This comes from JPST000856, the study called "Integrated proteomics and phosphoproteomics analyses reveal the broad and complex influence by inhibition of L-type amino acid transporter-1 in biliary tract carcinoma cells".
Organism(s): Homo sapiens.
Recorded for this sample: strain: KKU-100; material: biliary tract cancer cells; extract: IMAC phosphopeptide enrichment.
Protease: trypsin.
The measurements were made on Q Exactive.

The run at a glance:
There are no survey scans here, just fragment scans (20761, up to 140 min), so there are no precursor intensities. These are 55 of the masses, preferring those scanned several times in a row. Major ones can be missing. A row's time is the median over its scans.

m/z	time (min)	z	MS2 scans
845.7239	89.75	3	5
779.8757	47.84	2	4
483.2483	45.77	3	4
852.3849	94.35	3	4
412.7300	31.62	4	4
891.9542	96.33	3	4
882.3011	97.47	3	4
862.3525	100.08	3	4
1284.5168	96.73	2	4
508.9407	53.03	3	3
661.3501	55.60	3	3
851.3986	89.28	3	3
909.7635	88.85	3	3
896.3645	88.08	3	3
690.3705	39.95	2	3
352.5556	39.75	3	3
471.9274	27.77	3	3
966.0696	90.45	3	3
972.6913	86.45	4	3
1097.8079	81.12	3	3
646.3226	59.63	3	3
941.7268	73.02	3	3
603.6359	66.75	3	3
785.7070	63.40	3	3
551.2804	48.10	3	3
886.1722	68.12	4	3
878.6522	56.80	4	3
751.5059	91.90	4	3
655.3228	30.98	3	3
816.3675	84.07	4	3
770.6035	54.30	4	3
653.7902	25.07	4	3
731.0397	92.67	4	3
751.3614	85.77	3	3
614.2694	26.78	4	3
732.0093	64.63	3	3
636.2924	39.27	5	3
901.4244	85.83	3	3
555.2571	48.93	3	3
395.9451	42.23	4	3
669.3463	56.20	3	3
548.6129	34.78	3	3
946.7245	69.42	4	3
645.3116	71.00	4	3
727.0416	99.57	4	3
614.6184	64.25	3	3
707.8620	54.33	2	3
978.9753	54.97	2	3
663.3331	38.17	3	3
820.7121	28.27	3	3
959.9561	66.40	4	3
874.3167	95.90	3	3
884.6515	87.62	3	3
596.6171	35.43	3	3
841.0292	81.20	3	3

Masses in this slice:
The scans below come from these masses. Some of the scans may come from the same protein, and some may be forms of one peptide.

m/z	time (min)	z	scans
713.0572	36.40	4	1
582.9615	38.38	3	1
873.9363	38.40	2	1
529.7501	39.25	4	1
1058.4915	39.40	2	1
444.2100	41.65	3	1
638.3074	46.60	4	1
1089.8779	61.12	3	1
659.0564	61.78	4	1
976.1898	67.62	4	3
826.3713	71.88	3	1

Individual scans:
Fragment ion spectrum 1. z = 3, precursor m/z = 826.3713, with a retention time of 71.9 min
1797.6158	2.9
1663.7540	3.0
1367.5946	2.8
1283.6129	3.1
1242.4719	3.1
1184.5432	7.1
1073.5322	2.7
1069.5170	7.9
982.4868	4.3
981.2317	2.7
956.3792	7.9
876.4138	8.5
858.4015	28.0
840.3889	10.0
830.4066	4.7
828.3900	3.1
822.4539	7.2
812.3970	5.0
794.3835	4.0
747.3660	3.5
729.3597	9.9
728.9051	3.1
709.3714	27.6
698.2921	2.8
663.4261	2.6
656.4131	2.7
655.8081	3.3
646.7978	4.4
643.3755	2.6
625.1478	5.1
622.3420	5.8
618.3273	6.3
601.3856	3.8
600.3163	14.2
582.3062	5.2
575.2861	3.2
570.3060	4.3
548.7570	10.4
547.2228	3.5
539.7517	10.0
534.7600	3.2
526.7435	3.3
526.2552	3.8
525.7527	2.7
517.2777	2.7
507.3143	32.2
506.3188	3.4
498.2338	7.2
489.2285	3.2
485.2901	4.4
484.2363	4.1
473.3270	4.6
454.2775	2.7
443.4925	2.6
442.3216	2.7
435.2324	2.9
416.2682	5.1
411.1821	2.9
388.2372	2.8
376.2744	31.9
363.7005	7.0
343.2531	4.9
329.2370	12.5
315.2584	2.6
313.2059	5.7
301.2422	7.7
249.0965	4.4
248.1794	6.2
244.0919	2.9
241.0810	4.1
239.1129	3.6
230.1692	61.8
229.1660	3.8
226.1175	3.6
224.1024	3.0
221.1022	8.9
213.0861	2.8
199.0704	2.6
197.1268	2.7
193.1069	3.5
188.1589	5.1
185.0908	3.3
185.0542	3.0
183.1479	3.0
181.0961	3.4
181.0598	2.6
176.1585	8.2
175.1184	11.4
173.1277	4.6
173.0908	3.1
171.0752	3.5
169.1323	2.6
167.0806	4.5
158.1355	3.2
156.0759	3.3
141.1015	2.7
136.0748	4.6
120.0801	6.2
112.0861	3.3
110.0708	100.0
Candidates:
1. (+229.16)-VSS(+79.97)DEEHTVDSC(+57.02)ISDMK(+229.16) (almost certain)
From: Ubiquitin carboxyl-terminal hydrolase 34 (USP34, Q70CQ2)
Peak annotations: 376.2744 [y1+], 507.3143 [y2+], 622.3420 [y3+], 709.3714 [y4+], 822.4539 [y5+], 982.4868 [y6+], 1069.5170 [y7+], 1184.5432 [y8+], 1283.6129 [y9+], 329.2370 [b1+], 416.2682 [b2+], 698.2921 [b4+], 956.3792 [b6+], 547.2228 [b7++], 526.2552 [y7-H2O++], 526.7435 [y7-NH3++], 485.2901 [b3-H3PO4+], 600.3163 [b4-H3PO4+], 729.3597 [b5-H3PO4+], 858.4015 [b6-H3PO4+], 498.2338 [b7-H3PO4++], 548.7570 [b8-H3PO4++], 655.8081 [b10-H3PO4++], 301.2422 [a1+], 221.1022 [HT-H2O internal], 239.1129 [HT internal], 110.0708 [Imm-H], 230.1692 [whole tag]

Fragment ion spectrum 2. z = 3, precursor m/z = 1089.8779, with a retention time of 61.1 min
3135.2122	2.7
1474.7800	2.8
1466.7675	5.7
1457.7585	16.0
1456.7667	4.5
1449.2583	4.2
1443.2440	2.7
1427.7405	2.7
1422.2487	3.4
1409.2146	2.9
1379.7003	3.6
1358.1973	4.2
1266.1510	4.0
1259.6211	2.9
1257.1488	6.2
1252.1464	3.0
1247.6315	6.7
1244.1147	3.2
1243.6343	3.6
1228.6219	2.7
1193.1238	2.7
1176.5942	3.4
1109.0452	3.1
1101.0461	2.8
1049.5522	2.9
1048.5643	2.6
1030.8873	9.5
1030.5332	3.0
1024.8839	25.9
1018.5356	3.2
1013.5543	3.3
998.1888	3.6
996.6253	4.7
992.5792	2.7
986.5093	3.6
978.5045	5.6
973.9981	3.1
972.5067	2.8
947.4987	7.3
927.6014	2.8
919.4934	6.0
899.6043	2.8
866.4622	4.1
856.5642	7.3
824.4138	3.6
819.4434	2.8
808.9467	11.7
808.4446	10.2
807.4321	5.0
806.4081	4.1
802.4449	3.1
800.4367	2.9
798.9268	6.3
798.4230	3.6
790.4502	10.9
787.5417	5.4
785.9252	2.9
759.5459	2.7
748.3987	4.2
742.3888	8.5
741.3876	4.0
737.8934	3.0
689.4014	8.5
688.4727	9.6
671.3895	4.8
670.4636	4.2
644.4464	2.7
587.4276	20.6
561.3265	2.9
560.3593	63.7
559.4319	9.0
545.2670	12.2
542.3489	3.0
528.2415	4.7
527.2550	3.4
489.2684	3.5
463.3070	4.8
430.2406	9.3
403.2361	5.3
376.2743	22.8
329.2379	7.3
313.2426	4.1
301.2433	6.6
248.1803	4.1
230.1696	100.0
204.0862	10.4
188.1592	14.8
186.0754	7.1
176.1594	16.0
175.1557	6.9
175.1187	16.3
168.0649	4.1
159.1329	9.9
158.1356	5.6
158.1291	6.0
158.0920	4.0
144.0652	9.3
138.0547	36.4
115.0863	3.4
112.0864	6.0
Candidates:
1. (+229.16)-K(+229.16)TVS(+79.97)AS(+79.97)ESEDRLVAEQETEPSK(+229.16) (more likely than not)
2. (+229.16)-K(+229.16)TVS(+79.97)ASES(+79.97)EDRLVAEQETEPSK(+229.16) (less likely)
From: Cell cycle progression protein 1 (CCPG1, Q9ULG6)
Peak annotations for the leading candidate: 376.2743 [y1+], 463.3070 [y2+], 560.3593 [y3+], 689.4014 [y4+], 790.4502 [y5+], 919.4934 [y6+], 1176.5942 [y8+], 1247.6315 [y9+], 808.4446 [y12++], 973.9981 [y15++], 587.4276 [b1+], 688.4727 [b2+], 787.5417 [b3+], 542.3489 [y3-H2O+], 671.3895 [y4-H2O+], 1030.5332 [y7-NH3+], 670.4636 [b2-H2O+], 856.5642 [b4-H3PO4+], 927.6014 [b5-H3PO4+], 559.4319 [a1+], 759.5459 [a3+], 112.0864 [Imm-R-NH3], 230.1696 [whole tag], 808.9467 [y12++ 13C]

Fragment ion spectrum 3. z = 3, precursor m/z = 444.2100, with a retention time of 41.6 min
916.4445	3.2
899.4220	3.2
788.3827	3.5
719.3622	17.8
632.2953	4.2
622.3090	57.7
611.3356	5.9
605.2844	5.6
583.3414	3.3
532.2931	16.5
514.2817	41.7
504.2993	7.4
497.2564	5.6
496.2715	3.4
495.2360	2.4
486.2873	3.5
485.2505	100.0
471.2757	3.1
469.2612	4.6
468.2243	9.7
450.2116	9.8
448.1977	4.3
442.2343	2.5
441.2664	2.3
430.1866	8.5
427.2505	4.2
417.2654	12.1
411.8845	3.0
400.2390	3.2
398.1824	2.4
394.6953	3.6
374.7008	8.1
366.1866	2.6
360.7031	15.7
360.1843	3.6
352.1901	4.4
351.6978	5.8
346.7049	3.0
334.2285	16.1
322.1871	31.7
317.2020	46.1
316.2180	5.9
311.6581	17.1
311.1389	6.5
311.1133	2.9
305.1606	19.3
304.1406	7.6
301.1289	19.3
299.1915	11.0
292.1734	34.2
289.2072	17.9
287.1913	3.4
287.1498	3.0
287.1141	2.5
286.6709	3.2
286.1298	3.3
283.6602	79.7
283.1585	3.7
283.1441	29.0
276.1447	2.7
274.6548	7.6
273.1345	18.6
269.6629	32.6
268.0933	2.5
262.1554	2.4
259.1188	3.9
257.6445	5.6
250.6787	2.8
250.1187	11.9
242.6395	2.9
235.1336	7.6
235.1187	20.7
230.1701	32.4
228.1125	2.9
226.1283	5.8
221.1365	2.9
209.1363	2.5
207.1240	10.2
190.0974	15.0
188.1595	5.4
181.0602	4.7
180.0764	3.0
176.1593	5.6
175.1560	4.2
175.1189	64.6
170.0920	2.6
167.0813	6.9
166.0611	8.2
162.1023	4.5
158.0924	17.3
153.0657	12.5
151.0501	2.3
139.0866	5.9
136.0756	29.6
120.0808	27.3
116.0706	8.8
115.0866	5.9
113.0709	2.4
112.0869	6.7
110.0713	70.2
Candidates:
1. (+229.16)-SQS(+79.97)PHYFR (almost certain)
From: G patch domain-containing protein 8 (GPATCH8, Q9UKJ3)
Peak annotations: 175.1189 [y1+], 322.1871 [y2+], 485.2505 [y3+], 622.3090 [y4+], 311.6581 [y4++], 719.3622 [y5+], 360.1843 [y5++], 317.2020 [b1+], 158.0924 [y1-NH3+], 305.1606 [y2-NH3+], 468.2243 [y3-NH3+], 605.2844 [y4-NH3+], 788.3827 [y6-H3PO4+], 394.6953 [y6-H3PO4++], 916.4445 [y7-H3PO4+], 427.2505 [b2-H2O+], 514.2817 [b3-H3PO4+], 611.3356 [b4-H3PO4+], 374.7008 [b5-H3PO4++], 289.2072 [a1+], 417.2654 [a2+], 207.1240 [PH-CO internal], 235.1187 [PH internal], 273.1345 [HY-CO internal], 283.1441 [YF-CO internal], 301.1289 [HY internal], 311.1389 [YF internal], 398.1824 [PHY internal], 448.1977 [HYF internal], 110.0713 [Imm-H], 112.0869 [Imm-R-NH3], 120.0808 [Imm-F], 136.0756 [Imm-Y], 230.1701 [whole tag]

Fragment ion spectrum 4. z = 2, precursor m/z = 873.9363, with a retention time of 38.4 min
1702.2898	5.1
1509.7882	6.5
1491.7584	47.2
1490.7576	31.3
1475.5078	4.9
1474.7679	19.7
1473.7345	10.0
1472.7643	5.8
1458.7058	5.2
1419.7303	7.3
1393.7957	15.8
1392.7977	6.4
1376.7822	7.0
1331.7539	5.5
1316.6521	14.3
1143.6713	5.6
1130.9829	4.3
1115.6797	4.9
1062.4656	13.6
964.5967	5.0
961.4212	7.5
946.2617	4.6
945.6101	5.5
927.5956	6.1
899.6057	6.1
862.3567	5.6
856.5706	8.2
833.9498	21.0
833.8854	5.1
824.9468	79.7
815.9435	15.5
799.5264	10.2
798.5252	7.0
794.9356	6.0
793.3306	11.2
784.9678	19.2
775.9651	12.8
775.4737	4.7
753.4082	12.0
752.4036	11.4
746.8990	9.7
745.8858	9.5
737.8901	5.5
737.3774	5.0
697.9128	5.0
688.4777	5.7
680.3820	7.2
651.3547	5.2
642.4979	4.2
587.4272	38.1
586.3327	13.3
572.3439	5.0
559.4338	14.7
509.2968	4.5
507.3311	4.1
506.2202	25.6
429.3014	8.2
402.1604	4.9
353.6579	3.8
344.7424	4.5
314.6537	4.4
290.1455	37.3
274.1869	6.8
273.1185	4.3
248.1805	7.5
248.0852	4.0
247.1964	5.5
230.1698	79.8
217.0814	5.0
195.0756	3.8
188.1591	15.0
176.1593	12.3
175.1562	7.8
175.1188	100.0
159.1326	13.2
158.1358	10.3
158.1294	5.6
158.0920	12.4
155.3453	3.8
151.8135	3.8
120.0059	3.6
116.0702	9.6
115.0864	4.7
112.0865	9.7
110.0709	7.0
Candidates:
1. (+229.16)-K(+229.16)TVS(+79.97)ASESEDR (highly likely)
2. (+229.16)-K(+229.16)TVSAS(+79.97)ESEDR (less likely)
From: Cell cycle progression protein 1 (CCPG1, Q9ULG6)
Peak annotations for the leading candidate: 175.1188 [y1+], 290.1455 [y2+], 506.2202 [y4+], 793.3306 [y7+], 587.4272 [b1+], 688.4777 [b2+], 158.0920 [y1-NH3+], 273.1185 [y2-NH3+], 402.1604 [y3-NH3+], 862.3567 [y8-H3PO4+], 961.4212 [y9-H3PO4+], 1062.4656 [y10-H3PO4+], 856.5706 [b4-H3PO4+], 927.5956 [b5-H3PO4+], 1143.6713 [b7-H3PO4+], 572.3439 [b7-H3PO4++], 680.3820 [b9-H3PO4++], 1474.7679 [b10-H3PO4+], 737.8901 [b10-H3PO4++], 559.4338 [a1+], 824.9468 [precursor-H3PO4++], 112.0865 [Imm-R-NH3], 230.1698 [whole tag]

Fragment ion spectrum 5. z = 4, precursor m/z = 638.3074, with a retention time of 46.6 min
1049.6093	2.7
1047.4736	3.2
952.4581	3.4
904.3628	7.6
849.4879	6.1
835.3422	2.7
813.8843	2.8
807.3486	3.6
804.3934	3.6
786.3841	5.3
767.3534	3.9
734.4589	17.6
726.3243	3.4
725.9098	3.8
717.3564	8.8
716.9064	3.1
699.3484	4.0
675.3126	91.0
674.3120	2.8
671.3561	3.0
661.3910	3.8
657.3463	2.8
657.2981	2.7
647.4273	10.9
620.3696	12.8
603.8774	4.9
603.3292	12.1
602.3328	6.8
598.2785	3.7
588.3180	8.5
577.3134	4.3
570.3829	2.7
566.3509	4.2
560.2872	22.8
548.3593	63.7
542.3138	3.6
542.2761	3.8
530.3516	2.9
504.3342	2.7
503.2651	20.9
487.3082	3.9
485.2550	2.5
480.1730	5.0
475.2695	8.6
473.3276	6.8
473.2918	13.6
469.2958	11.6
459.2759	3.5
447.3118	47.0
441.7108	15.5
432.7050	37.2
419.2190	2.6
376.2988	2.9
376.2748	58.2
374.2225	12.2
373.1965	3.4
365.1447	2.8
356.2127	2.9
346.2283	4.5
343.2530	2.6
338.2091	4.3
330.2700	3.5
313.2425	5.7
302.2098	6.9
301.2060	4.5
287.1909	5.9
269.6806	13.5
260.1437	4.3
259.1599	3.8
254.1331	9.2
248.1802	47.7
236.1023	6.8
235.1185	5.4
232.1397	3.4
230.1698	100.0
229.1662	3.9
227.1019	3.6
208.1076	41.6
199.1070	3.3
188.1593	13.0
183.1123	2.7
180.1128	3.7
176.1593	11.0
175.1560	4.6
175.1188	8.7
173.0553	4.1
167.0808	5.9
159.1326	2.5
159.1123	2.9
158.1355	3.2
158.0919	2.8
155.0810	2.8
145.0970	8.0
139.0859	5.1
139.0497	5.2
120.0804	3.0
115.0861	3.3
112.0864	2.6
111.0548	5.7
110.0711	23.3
Candidates:
1. (+229.16)-GSEGDC(+57.02)S(+79.97)PEDK(+229.16)N(+0.98)SVTAK(+229.16) selected as M+1 (highly likely)
From: G patch domain-containing protein 8 (GPATCH8, Q9UKJ3)
Peak annotations: 376.2748 [y1+], 447.3118 [y2+], 548.3593 [y3+], 647.4273 [y4+], 734.4589 [y5+], 849.4879 [y6+], 603.8774 [y7++], 661.3910 [y8++], 725.9098 [y9++], 287.1909 [b1+], 374.2225 [b2+], 503.2651 [b3+], 560.2872 [b4+], 675.3126 [b5+], 835.3422 [b6+], 530.3516 [y3-H2O+], 716.9064 [y9-H2O++], 356.2127 [b2-H2O+], 485.2550 [b3-H2O+], 542.2761 [b4-H2O+], 657.2981 [b5-H2O+], 904.3628 [b7-H3PO4+], 346.2283 [a2+], 475.2695 [a3+], 807.3486 [a6+], 173.0553 [GD internal], 199.1070 [PE-CO internal], 227.1019 [PE internal], 473.2918 [DK(+229.16) internal], 588.3180 [DK(+229.16)N(+0.98) internal], 602.3328 [EDK(+229.16) internal], 717.3564 [EDK(+229.16)N(+0.98) internal], 230.1698 [whole tag]

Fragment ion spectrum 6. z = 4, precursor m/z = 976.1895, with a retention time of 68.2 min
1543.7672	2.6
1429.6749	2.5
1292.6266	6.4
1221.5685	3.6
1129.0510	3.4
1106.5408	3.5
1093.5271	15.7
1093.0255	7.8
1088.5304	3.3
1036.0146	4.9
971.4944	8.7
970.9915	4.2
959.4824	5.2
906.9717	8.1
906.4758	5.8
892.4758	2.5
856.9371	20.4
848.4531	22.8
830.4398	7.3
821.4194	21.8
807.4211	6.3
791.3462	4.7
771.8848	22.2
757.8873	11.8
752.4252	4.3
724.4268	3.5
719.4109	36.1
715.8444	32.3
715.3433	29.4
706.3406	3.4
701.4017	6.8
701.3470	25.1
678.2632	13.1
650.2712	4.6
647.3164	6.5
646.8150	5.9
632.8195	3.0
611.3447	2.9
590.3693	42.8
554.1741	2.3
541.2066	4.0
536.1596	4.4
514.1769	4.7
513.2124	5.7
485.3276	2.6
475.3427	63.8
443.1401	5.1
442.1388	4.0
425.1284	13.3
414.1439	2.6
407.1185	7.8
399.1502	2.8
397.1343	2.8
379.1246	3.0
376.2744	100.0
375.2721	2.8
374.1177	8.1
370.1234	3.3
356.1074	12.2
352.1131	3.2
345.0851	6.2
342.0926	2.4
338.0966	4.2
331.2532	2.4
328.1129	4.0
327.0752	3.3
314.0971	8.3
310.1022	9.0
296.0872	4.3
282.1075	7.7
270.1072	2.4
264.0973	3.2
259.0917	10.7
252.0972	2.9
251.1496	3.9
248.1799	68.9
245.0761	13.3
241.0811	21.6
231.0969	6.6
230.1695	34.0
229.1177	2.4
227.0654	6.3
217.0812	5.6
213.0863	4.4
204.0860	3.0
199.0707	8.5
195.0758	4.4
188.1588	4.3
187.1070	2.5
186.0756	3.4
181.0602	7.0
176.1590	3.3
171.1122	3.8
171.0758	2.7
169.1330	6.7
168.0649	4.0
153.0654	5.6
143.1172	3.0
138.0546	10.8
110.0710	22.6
Candidates: unidentified

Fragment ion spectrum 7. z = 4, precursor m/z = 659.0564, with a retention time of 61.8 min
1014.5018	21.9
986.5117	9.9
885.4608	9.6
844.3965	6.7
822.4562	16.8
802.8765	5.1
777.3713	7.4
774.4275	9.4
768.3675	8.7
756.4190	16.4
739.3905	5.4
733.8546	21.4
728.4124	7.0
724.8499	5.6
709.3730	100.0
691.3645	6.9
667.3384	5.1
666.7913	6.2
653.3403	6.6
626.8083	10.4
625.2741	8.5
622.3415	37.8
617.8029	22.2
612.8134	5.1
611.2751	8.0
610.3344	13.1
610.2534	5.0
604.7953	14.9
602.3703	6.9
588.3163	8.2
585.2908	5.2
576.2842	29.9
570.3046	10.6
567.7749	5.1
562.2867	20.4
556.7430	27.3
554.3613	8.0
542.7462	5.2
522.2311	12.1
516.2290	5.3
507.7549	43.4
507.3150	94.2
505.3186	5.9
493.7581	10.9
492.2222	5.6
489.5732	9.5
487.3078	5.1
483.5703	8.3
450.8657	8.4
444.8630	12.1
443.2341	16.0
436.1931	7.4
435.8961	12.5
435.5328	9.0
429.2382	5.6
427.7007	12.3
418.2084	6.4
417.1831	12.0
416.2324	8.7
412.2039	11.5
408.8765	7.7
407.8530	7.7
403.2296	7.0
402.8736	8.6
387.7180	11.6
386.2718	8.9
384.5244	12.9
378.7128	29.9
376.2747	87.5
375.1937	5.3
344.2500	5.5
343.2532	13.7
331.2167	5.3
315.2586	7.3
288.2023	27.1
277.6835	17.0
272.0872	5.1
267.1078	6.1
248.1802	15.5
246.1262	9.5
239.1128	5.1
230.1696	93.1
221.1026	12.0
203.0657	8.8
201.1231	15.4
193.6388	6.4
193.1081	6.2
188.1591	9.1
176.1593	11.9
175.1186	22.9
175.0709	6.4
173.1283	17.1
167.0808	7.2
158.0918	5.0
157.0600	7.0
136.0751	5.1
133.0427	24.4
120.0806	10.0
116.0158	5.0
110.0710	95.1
Relative to scan 1, this peptide measures about 156.10 Da heavier. The peaks in common include scan 1's y1+, y2+, y3+, y4+ and y5+. Shifted by that mass, divided by the ion's charge: that scan's b7++ to 625.2741 (b8++ here).
Candidates:
1. (+229.16)-RVS(+79.97)SDEEHTVDSC(+57.02)ISDMK(+229.16) (highly likely)
From: Ubiquitin carboxyl-terminal hydrolase 34 (USP34, Q70CQ2)
Peak annotations: 376.2747 [y1+], 507.3150 [y2+], 622.3415 [y3+], 709.3730 [y4+], 822.4562 [y5+], 386.2718 [b1+], 193.6388 [b1++], 427.7007 [b5++], 492.2222 [b6++], 556.7430 [b7++], 625.2741 [b8++], 417.1831 [b8+++], 450.8657 [b9+++], 522.2311 [b11+++], 691.3645 [y4-H2O+], 554.3613 [b3-H3PO4+], 277.6835 [b3-H3PO4++], 756.4190 [b5-H3PO4+], 378.7128 [b5-H3PO4++], 885.4608 [b6-H3PO4+], 443.2341 [b6-H3PO4++], 1014.5018 [b7-H3PO4+], 507.7549 [b7-H3PO4++], 576.2842 [b8-H3PO4++], 626.8083 [b9-H3PO4++], 666.7913 [b9-H2O++], 733.8546 [b11-H3PO4++], 777.3713 [b12-H3PO4++], 173.1283 [TV-CO internal], 175.0709 [SD-CO internal], 201.1231 [TV internal], 203.0657 [SD internal], 221.1026 [HT-H2O internal], 239.1128 [HT internal], 267.1078 [EH internal], 110.0710 [Imm-H], 133.0427 [Imm-C(cam)], 230.1696 [whole tag]

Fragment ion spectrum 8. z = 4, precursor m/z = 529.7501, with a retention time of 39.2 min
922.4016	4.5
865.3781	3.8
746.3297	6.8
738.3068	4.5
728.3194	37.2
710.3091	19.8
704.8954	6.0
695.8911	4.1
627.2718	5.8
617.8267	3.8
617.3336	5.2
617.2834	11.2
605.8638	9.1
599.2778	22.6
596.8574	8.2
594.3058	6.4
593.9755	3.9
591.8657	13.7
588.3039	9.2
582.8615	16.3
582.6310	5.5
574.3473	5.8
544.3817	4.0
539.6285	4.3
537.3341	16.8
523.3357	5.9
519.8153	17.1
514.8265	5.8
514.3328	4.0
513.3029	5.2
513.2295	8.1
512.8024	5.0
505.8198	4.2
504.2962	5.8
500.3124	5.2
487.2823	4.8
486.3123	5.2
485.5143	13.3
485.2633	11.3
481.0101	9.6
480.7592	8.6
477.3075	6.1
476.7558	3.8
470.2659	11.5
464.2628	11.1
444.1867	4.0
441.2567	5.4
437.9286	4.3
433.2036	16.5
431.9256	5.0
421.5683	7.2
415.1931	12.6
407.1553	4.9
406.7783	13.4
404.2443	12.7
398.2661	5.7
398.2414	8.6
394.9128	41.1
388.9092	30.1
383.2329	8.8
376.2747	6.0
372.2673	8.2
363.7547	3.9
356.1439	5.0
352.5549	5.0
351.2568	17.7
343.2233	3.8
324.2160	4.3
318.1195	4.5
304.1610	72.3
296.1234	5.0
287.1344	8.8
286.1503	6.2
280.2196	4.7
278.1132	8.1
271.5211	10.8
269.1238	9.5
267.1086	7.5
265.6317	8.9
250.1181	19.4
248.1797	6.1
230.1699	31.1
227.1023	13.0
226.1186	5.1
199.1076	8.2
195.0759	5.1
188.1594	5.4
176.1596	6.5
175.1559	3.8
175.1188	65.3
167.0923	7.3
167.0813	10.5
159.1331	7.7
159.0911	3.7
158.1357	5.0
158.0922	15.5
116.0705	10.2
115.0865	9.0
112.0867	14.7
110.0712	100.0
Candidates:
1. (+229.16)-K(+229.16)RS(+79.97)WGHES(+79.97)PEER (almost certain)
From: G patch domain-containing protein 8 (GPATCH8, Q9UKJ3)
Peak annotations: 175.1188 [y1+], 304.1610 [y2+], 433.2036 [y3+], 265.6317 [y4++], 372.2673 [b2++], 158.0922 [y1-NH3+], 286.1503 [y2-H2O+], 287.1344 [y2-NH3+], 415.1931 [y3-H2O+], 513.2295 [y4-NH3+], 599.2778 [y5-H3PO4+], 728.3194 [y6-H3PO4+], 865.3781 [y7-H3PO4+], 922.4016 [y8-H3PO4+], 363.7547 [b2-NH3++], 406.7783 [b3-H3PO4++], 596.8574 [b6-H3PO4++], 356.1439 [PEE internal], 110.0712 [Imm-H], 112.0867 [Imm-R-NH3], 159.0911 [Imm-W], 230.1699 [whole tag]

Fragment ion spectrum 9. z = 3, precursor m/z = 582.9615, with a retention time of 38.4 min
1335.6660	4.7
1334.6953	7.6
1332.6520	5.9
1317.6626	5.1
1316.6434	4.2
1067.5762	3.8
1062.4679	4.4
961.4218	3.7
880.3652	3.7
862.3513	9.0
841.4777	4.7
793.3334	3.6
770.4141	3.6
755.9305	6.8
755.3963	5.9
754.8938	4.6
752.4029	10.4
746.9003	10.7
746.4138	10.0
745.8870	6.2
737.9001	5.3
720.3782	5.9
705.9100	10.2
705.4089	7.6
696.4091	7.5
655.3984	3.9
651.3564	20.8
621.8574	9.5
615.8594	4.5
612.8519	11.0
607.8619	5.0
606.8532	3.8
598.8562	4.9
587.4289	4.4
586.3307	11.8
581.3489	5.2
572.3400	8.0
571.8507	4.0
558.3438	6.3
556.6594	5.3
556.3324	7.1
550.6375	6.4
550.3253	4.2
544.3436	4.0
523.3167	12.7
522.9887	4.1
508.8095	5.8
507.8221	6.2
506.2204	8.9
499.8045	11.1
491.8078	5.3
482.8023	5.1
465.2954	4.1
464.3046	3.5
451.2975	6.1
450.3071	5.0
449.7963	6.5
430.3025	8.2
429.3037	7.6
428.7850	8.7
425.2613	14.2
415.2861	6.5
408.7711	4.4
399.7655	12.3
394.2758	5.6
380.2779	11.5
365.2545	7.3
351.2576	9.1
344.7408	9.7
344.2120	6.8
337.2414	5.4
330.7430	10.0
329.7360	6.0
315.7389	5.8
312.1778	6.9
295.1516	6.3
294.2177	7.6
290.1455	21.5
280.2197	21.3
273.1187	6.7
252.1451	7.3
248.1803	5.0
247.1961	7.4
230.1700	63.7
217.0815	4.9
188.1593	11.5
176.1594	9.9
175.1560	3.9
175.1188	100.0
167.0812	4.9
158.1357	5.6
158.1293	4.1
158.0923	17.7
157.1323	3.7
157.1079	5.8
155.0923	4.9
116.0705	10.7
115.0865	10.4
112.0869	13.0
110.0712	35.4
Same neutral mass as scan 4, at another charge and at about the same time. Shared peaks include that scan's b1+, y1+, y2+, y4+ and y7+.
Candidates:
1. (+229.16)-K(+229.16)TVS(+79.97)ASESEDR (almost certain)
From: Cell cycle progression protein 1 (CCPG1, Q9ULG6)
Peak annotations: 175.1188 [y1+], 290.1455 [y2+], 506.2204 [y4+], 793.3334 [y7+], 587.4289 [b1+], 294.2177 [b1++], 344.7408 [b2++], 394.2758 [b3++], 157.1079 [y1-H2O+], 158.0923 [y1-NH3+], 273.1187 [y2-NH3+], 862.3513 [y8-H3PO4+], 961.4218 [y9-H3PO4+], 1062.4679 [y10-H3PO4+], 428.7850 [b4-H3PO4++], 464.3046 [b5-H3PO4++], 507.8221 [b6-H3PO4++], 572.3400 [b7-H3PO4++], 615.8594 [b8-H3PO4++], 737.9001 [b10-H3PO4++], 112.0869 [Imm-R-NH3], 230.1700 [whole tag]

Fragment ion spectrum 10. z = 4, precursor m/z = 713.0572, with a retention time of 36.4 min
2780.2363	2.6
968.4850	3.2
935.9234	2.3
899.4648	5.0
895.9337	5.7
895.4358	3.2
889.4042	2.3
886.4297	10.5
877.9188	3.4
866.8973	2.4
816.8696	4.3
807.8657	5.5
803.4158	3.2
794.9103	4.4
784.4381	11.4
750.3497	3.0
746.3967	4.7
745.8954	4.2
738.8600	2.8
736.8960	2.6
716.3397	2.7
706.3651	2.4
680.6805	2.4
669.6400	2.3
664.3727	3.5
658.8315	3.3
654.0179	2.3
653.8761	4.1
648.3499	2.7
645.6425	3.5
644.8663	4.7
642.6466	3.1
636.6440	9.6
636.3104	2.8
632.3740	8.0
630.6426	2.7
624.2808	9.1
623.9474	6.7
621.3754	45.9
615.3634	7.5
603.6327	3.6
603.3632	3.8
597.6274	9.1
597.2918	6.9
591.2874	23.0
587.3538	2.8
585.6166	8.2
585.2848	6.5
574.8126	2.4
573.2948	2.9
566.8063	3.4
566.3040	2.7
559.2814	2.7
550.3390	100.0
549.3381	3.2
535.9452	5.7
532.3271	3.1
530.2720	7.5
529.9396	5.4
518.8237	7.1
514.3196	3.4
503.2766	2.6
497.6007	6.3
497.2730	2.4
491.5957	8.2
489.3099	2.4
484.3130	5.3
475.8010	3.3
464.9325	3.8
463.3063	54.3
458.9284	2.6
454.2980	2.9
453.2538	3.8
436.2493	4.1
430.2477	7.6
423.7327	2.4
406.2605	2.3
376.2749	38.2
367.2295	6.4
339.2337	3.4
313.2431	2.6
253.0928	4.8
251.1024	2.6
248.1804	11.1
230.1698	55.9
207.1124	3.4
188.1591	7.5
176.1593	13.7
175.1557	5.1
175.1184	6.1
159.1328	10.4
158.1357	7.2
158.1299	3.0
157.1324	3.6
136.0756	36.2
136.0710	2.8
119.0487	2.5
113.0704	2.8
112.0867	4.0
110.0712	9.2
Candidates:
1. (+229.16)-HSK(+229.16)RS(+79.97)HDS(+79.97)DDS(+79.97)DYASSK(+229.16) (highly likely)
2. (+229.16)-HS(+79.97)K(+229.16)RSHDS(+79.97)DDS(+79.97)DYASSK(+229.16) (less likely)
From: G patch domain-containing protein 8 (GPATCH8, Q9UKJ3)
Peak annotations for the leading candidate: 376.2749 [y1+], 463.3063 [y2+], 550.3390 [y3+], 621.3754 [y4+], 784.4381 [y5+], 899.4648 [y6+], 367.2295 [b1+], 406.2605 [b3++], 484.3130 [b4++], 532.3271 [y3-H2O+], 603.3632 [y4-H2O+], 968.4850 [y7-H3PO4+], 436.2493 [b2-H2O+], 475.8010 [b4-NH3++], 518.8237 [b5-H3PO4++], 587.3538 [b6-H3PO4++], 644.8663 [b7-H3PO4++], 339.2337 [a1+], 253.0928 [HD internal], 110.0712 [Imm-H], 112.0867 [Imm-R-NH3], 136.0756 [Imm-Y], 230.1698 [whole tag]

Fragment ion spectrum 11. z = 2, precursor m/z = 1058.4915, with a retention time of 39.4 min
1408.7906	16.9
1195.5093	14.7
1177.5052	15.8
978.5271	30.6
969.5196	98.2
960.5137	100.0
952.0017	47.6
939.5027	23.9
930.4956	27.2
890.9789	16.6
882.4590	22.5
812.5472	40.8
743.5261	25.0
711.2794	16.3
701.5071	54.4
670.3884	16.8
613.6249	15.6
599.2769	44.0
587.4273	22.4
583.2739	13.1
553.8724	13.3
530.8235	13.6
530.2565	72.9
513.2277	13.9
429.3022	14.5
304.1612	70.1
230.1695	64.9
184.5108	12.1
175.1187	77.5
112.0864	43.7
Candidates:
1. (+229.16)-K(+229.16)RS(+79.97)WGHES(+79.97)PEER (almost certain)
From: G patch domain-containing protein 8 (GPATCH8, Q9UKJ3)
Peak annotations: 175.1187 [y1+], 304.1612 [y2+], 530.2565 [y4+], 587.4273 [b1+], 743.5261 [b2+], 513.2277 [y4-NH3+], 599.2769 [y5-H3PO4+], 812.5472 [b3-H3PO4+], 112.0864 [Imm-R-NH3], 230.1695 [whole tag]

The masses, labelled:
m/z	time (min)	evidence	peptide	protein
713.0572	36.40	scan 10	(+229.16)-HSK(+229.16)RS(+79.97)HDS(+79.97)DDS(+79.97)DYASSK(+229.16) (site uncertain)	GPATCH8
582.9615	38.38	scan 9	(+229.16)-K(+229.16)TVS(+79.97)ASESEDR	CCPG1
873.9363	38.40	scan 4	(+229.16)-K(+229.16)TVS(+79.97)ASESEDR (site uncertain)	CCPG1
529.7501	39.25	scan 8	(+229.16)-K(+229.16)RS(+79.97)WGHES(+79.97)PEER	GPATCH8
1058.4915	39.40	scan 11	(+229.16)-K(+229.16)RS(+79.97)WGHES(+79.97)PEER	GPATCH8
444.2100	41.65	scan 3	(+229.16)-SQS(+79.97)PHYFR	GPATCH8
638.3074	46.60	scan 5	(+229.16)-GSEGDC(+57.02)S(+79.97)PEDK(+229.16)N(+0.98)SVTAK(+229.16) selected as M+1	GPATCH8
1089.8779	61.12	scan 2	(+229.16)-K(+229.16)TVS(+79.97)AS(+79.97)ESEDRLVAEQETEPSK(+229.16) (site uncertain)	CCPG1
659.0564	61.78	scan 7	(+229.16)-RVS(+79.97)SDEEHTVDSC(+57.02)ISDMK(+229.16)	USP34
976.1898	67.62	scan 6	not assigned	-
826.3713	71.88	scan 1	(+229.16)-VSS(+79.97)DEEHTVDSC(+57.02)ISDMK(+229.16)	USP34

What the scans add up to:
- Scans 1 and 7: 2 peptides of Ubiquitin carboxyl-terminal hydrolase 34 (USP34, Q70CQ2). These scans cover residues 3356-3373 of its 3546 residues.
- Scans 2, 4 and 9: 2 peptides of Cell cycle progression protein 1 (CCPG1, Q9ULG6). These scans cover residues 183-204 of its 757 residues.
- Scans 3, 5, 8, 10 and 11: 4 peptides of G patch domain-containing protein 8 (GPATCH8, Q9UKJ3). These scans cover residues 904-920, 1007-1018, 1033-1040 and 1075-1091 of its 1502 residues.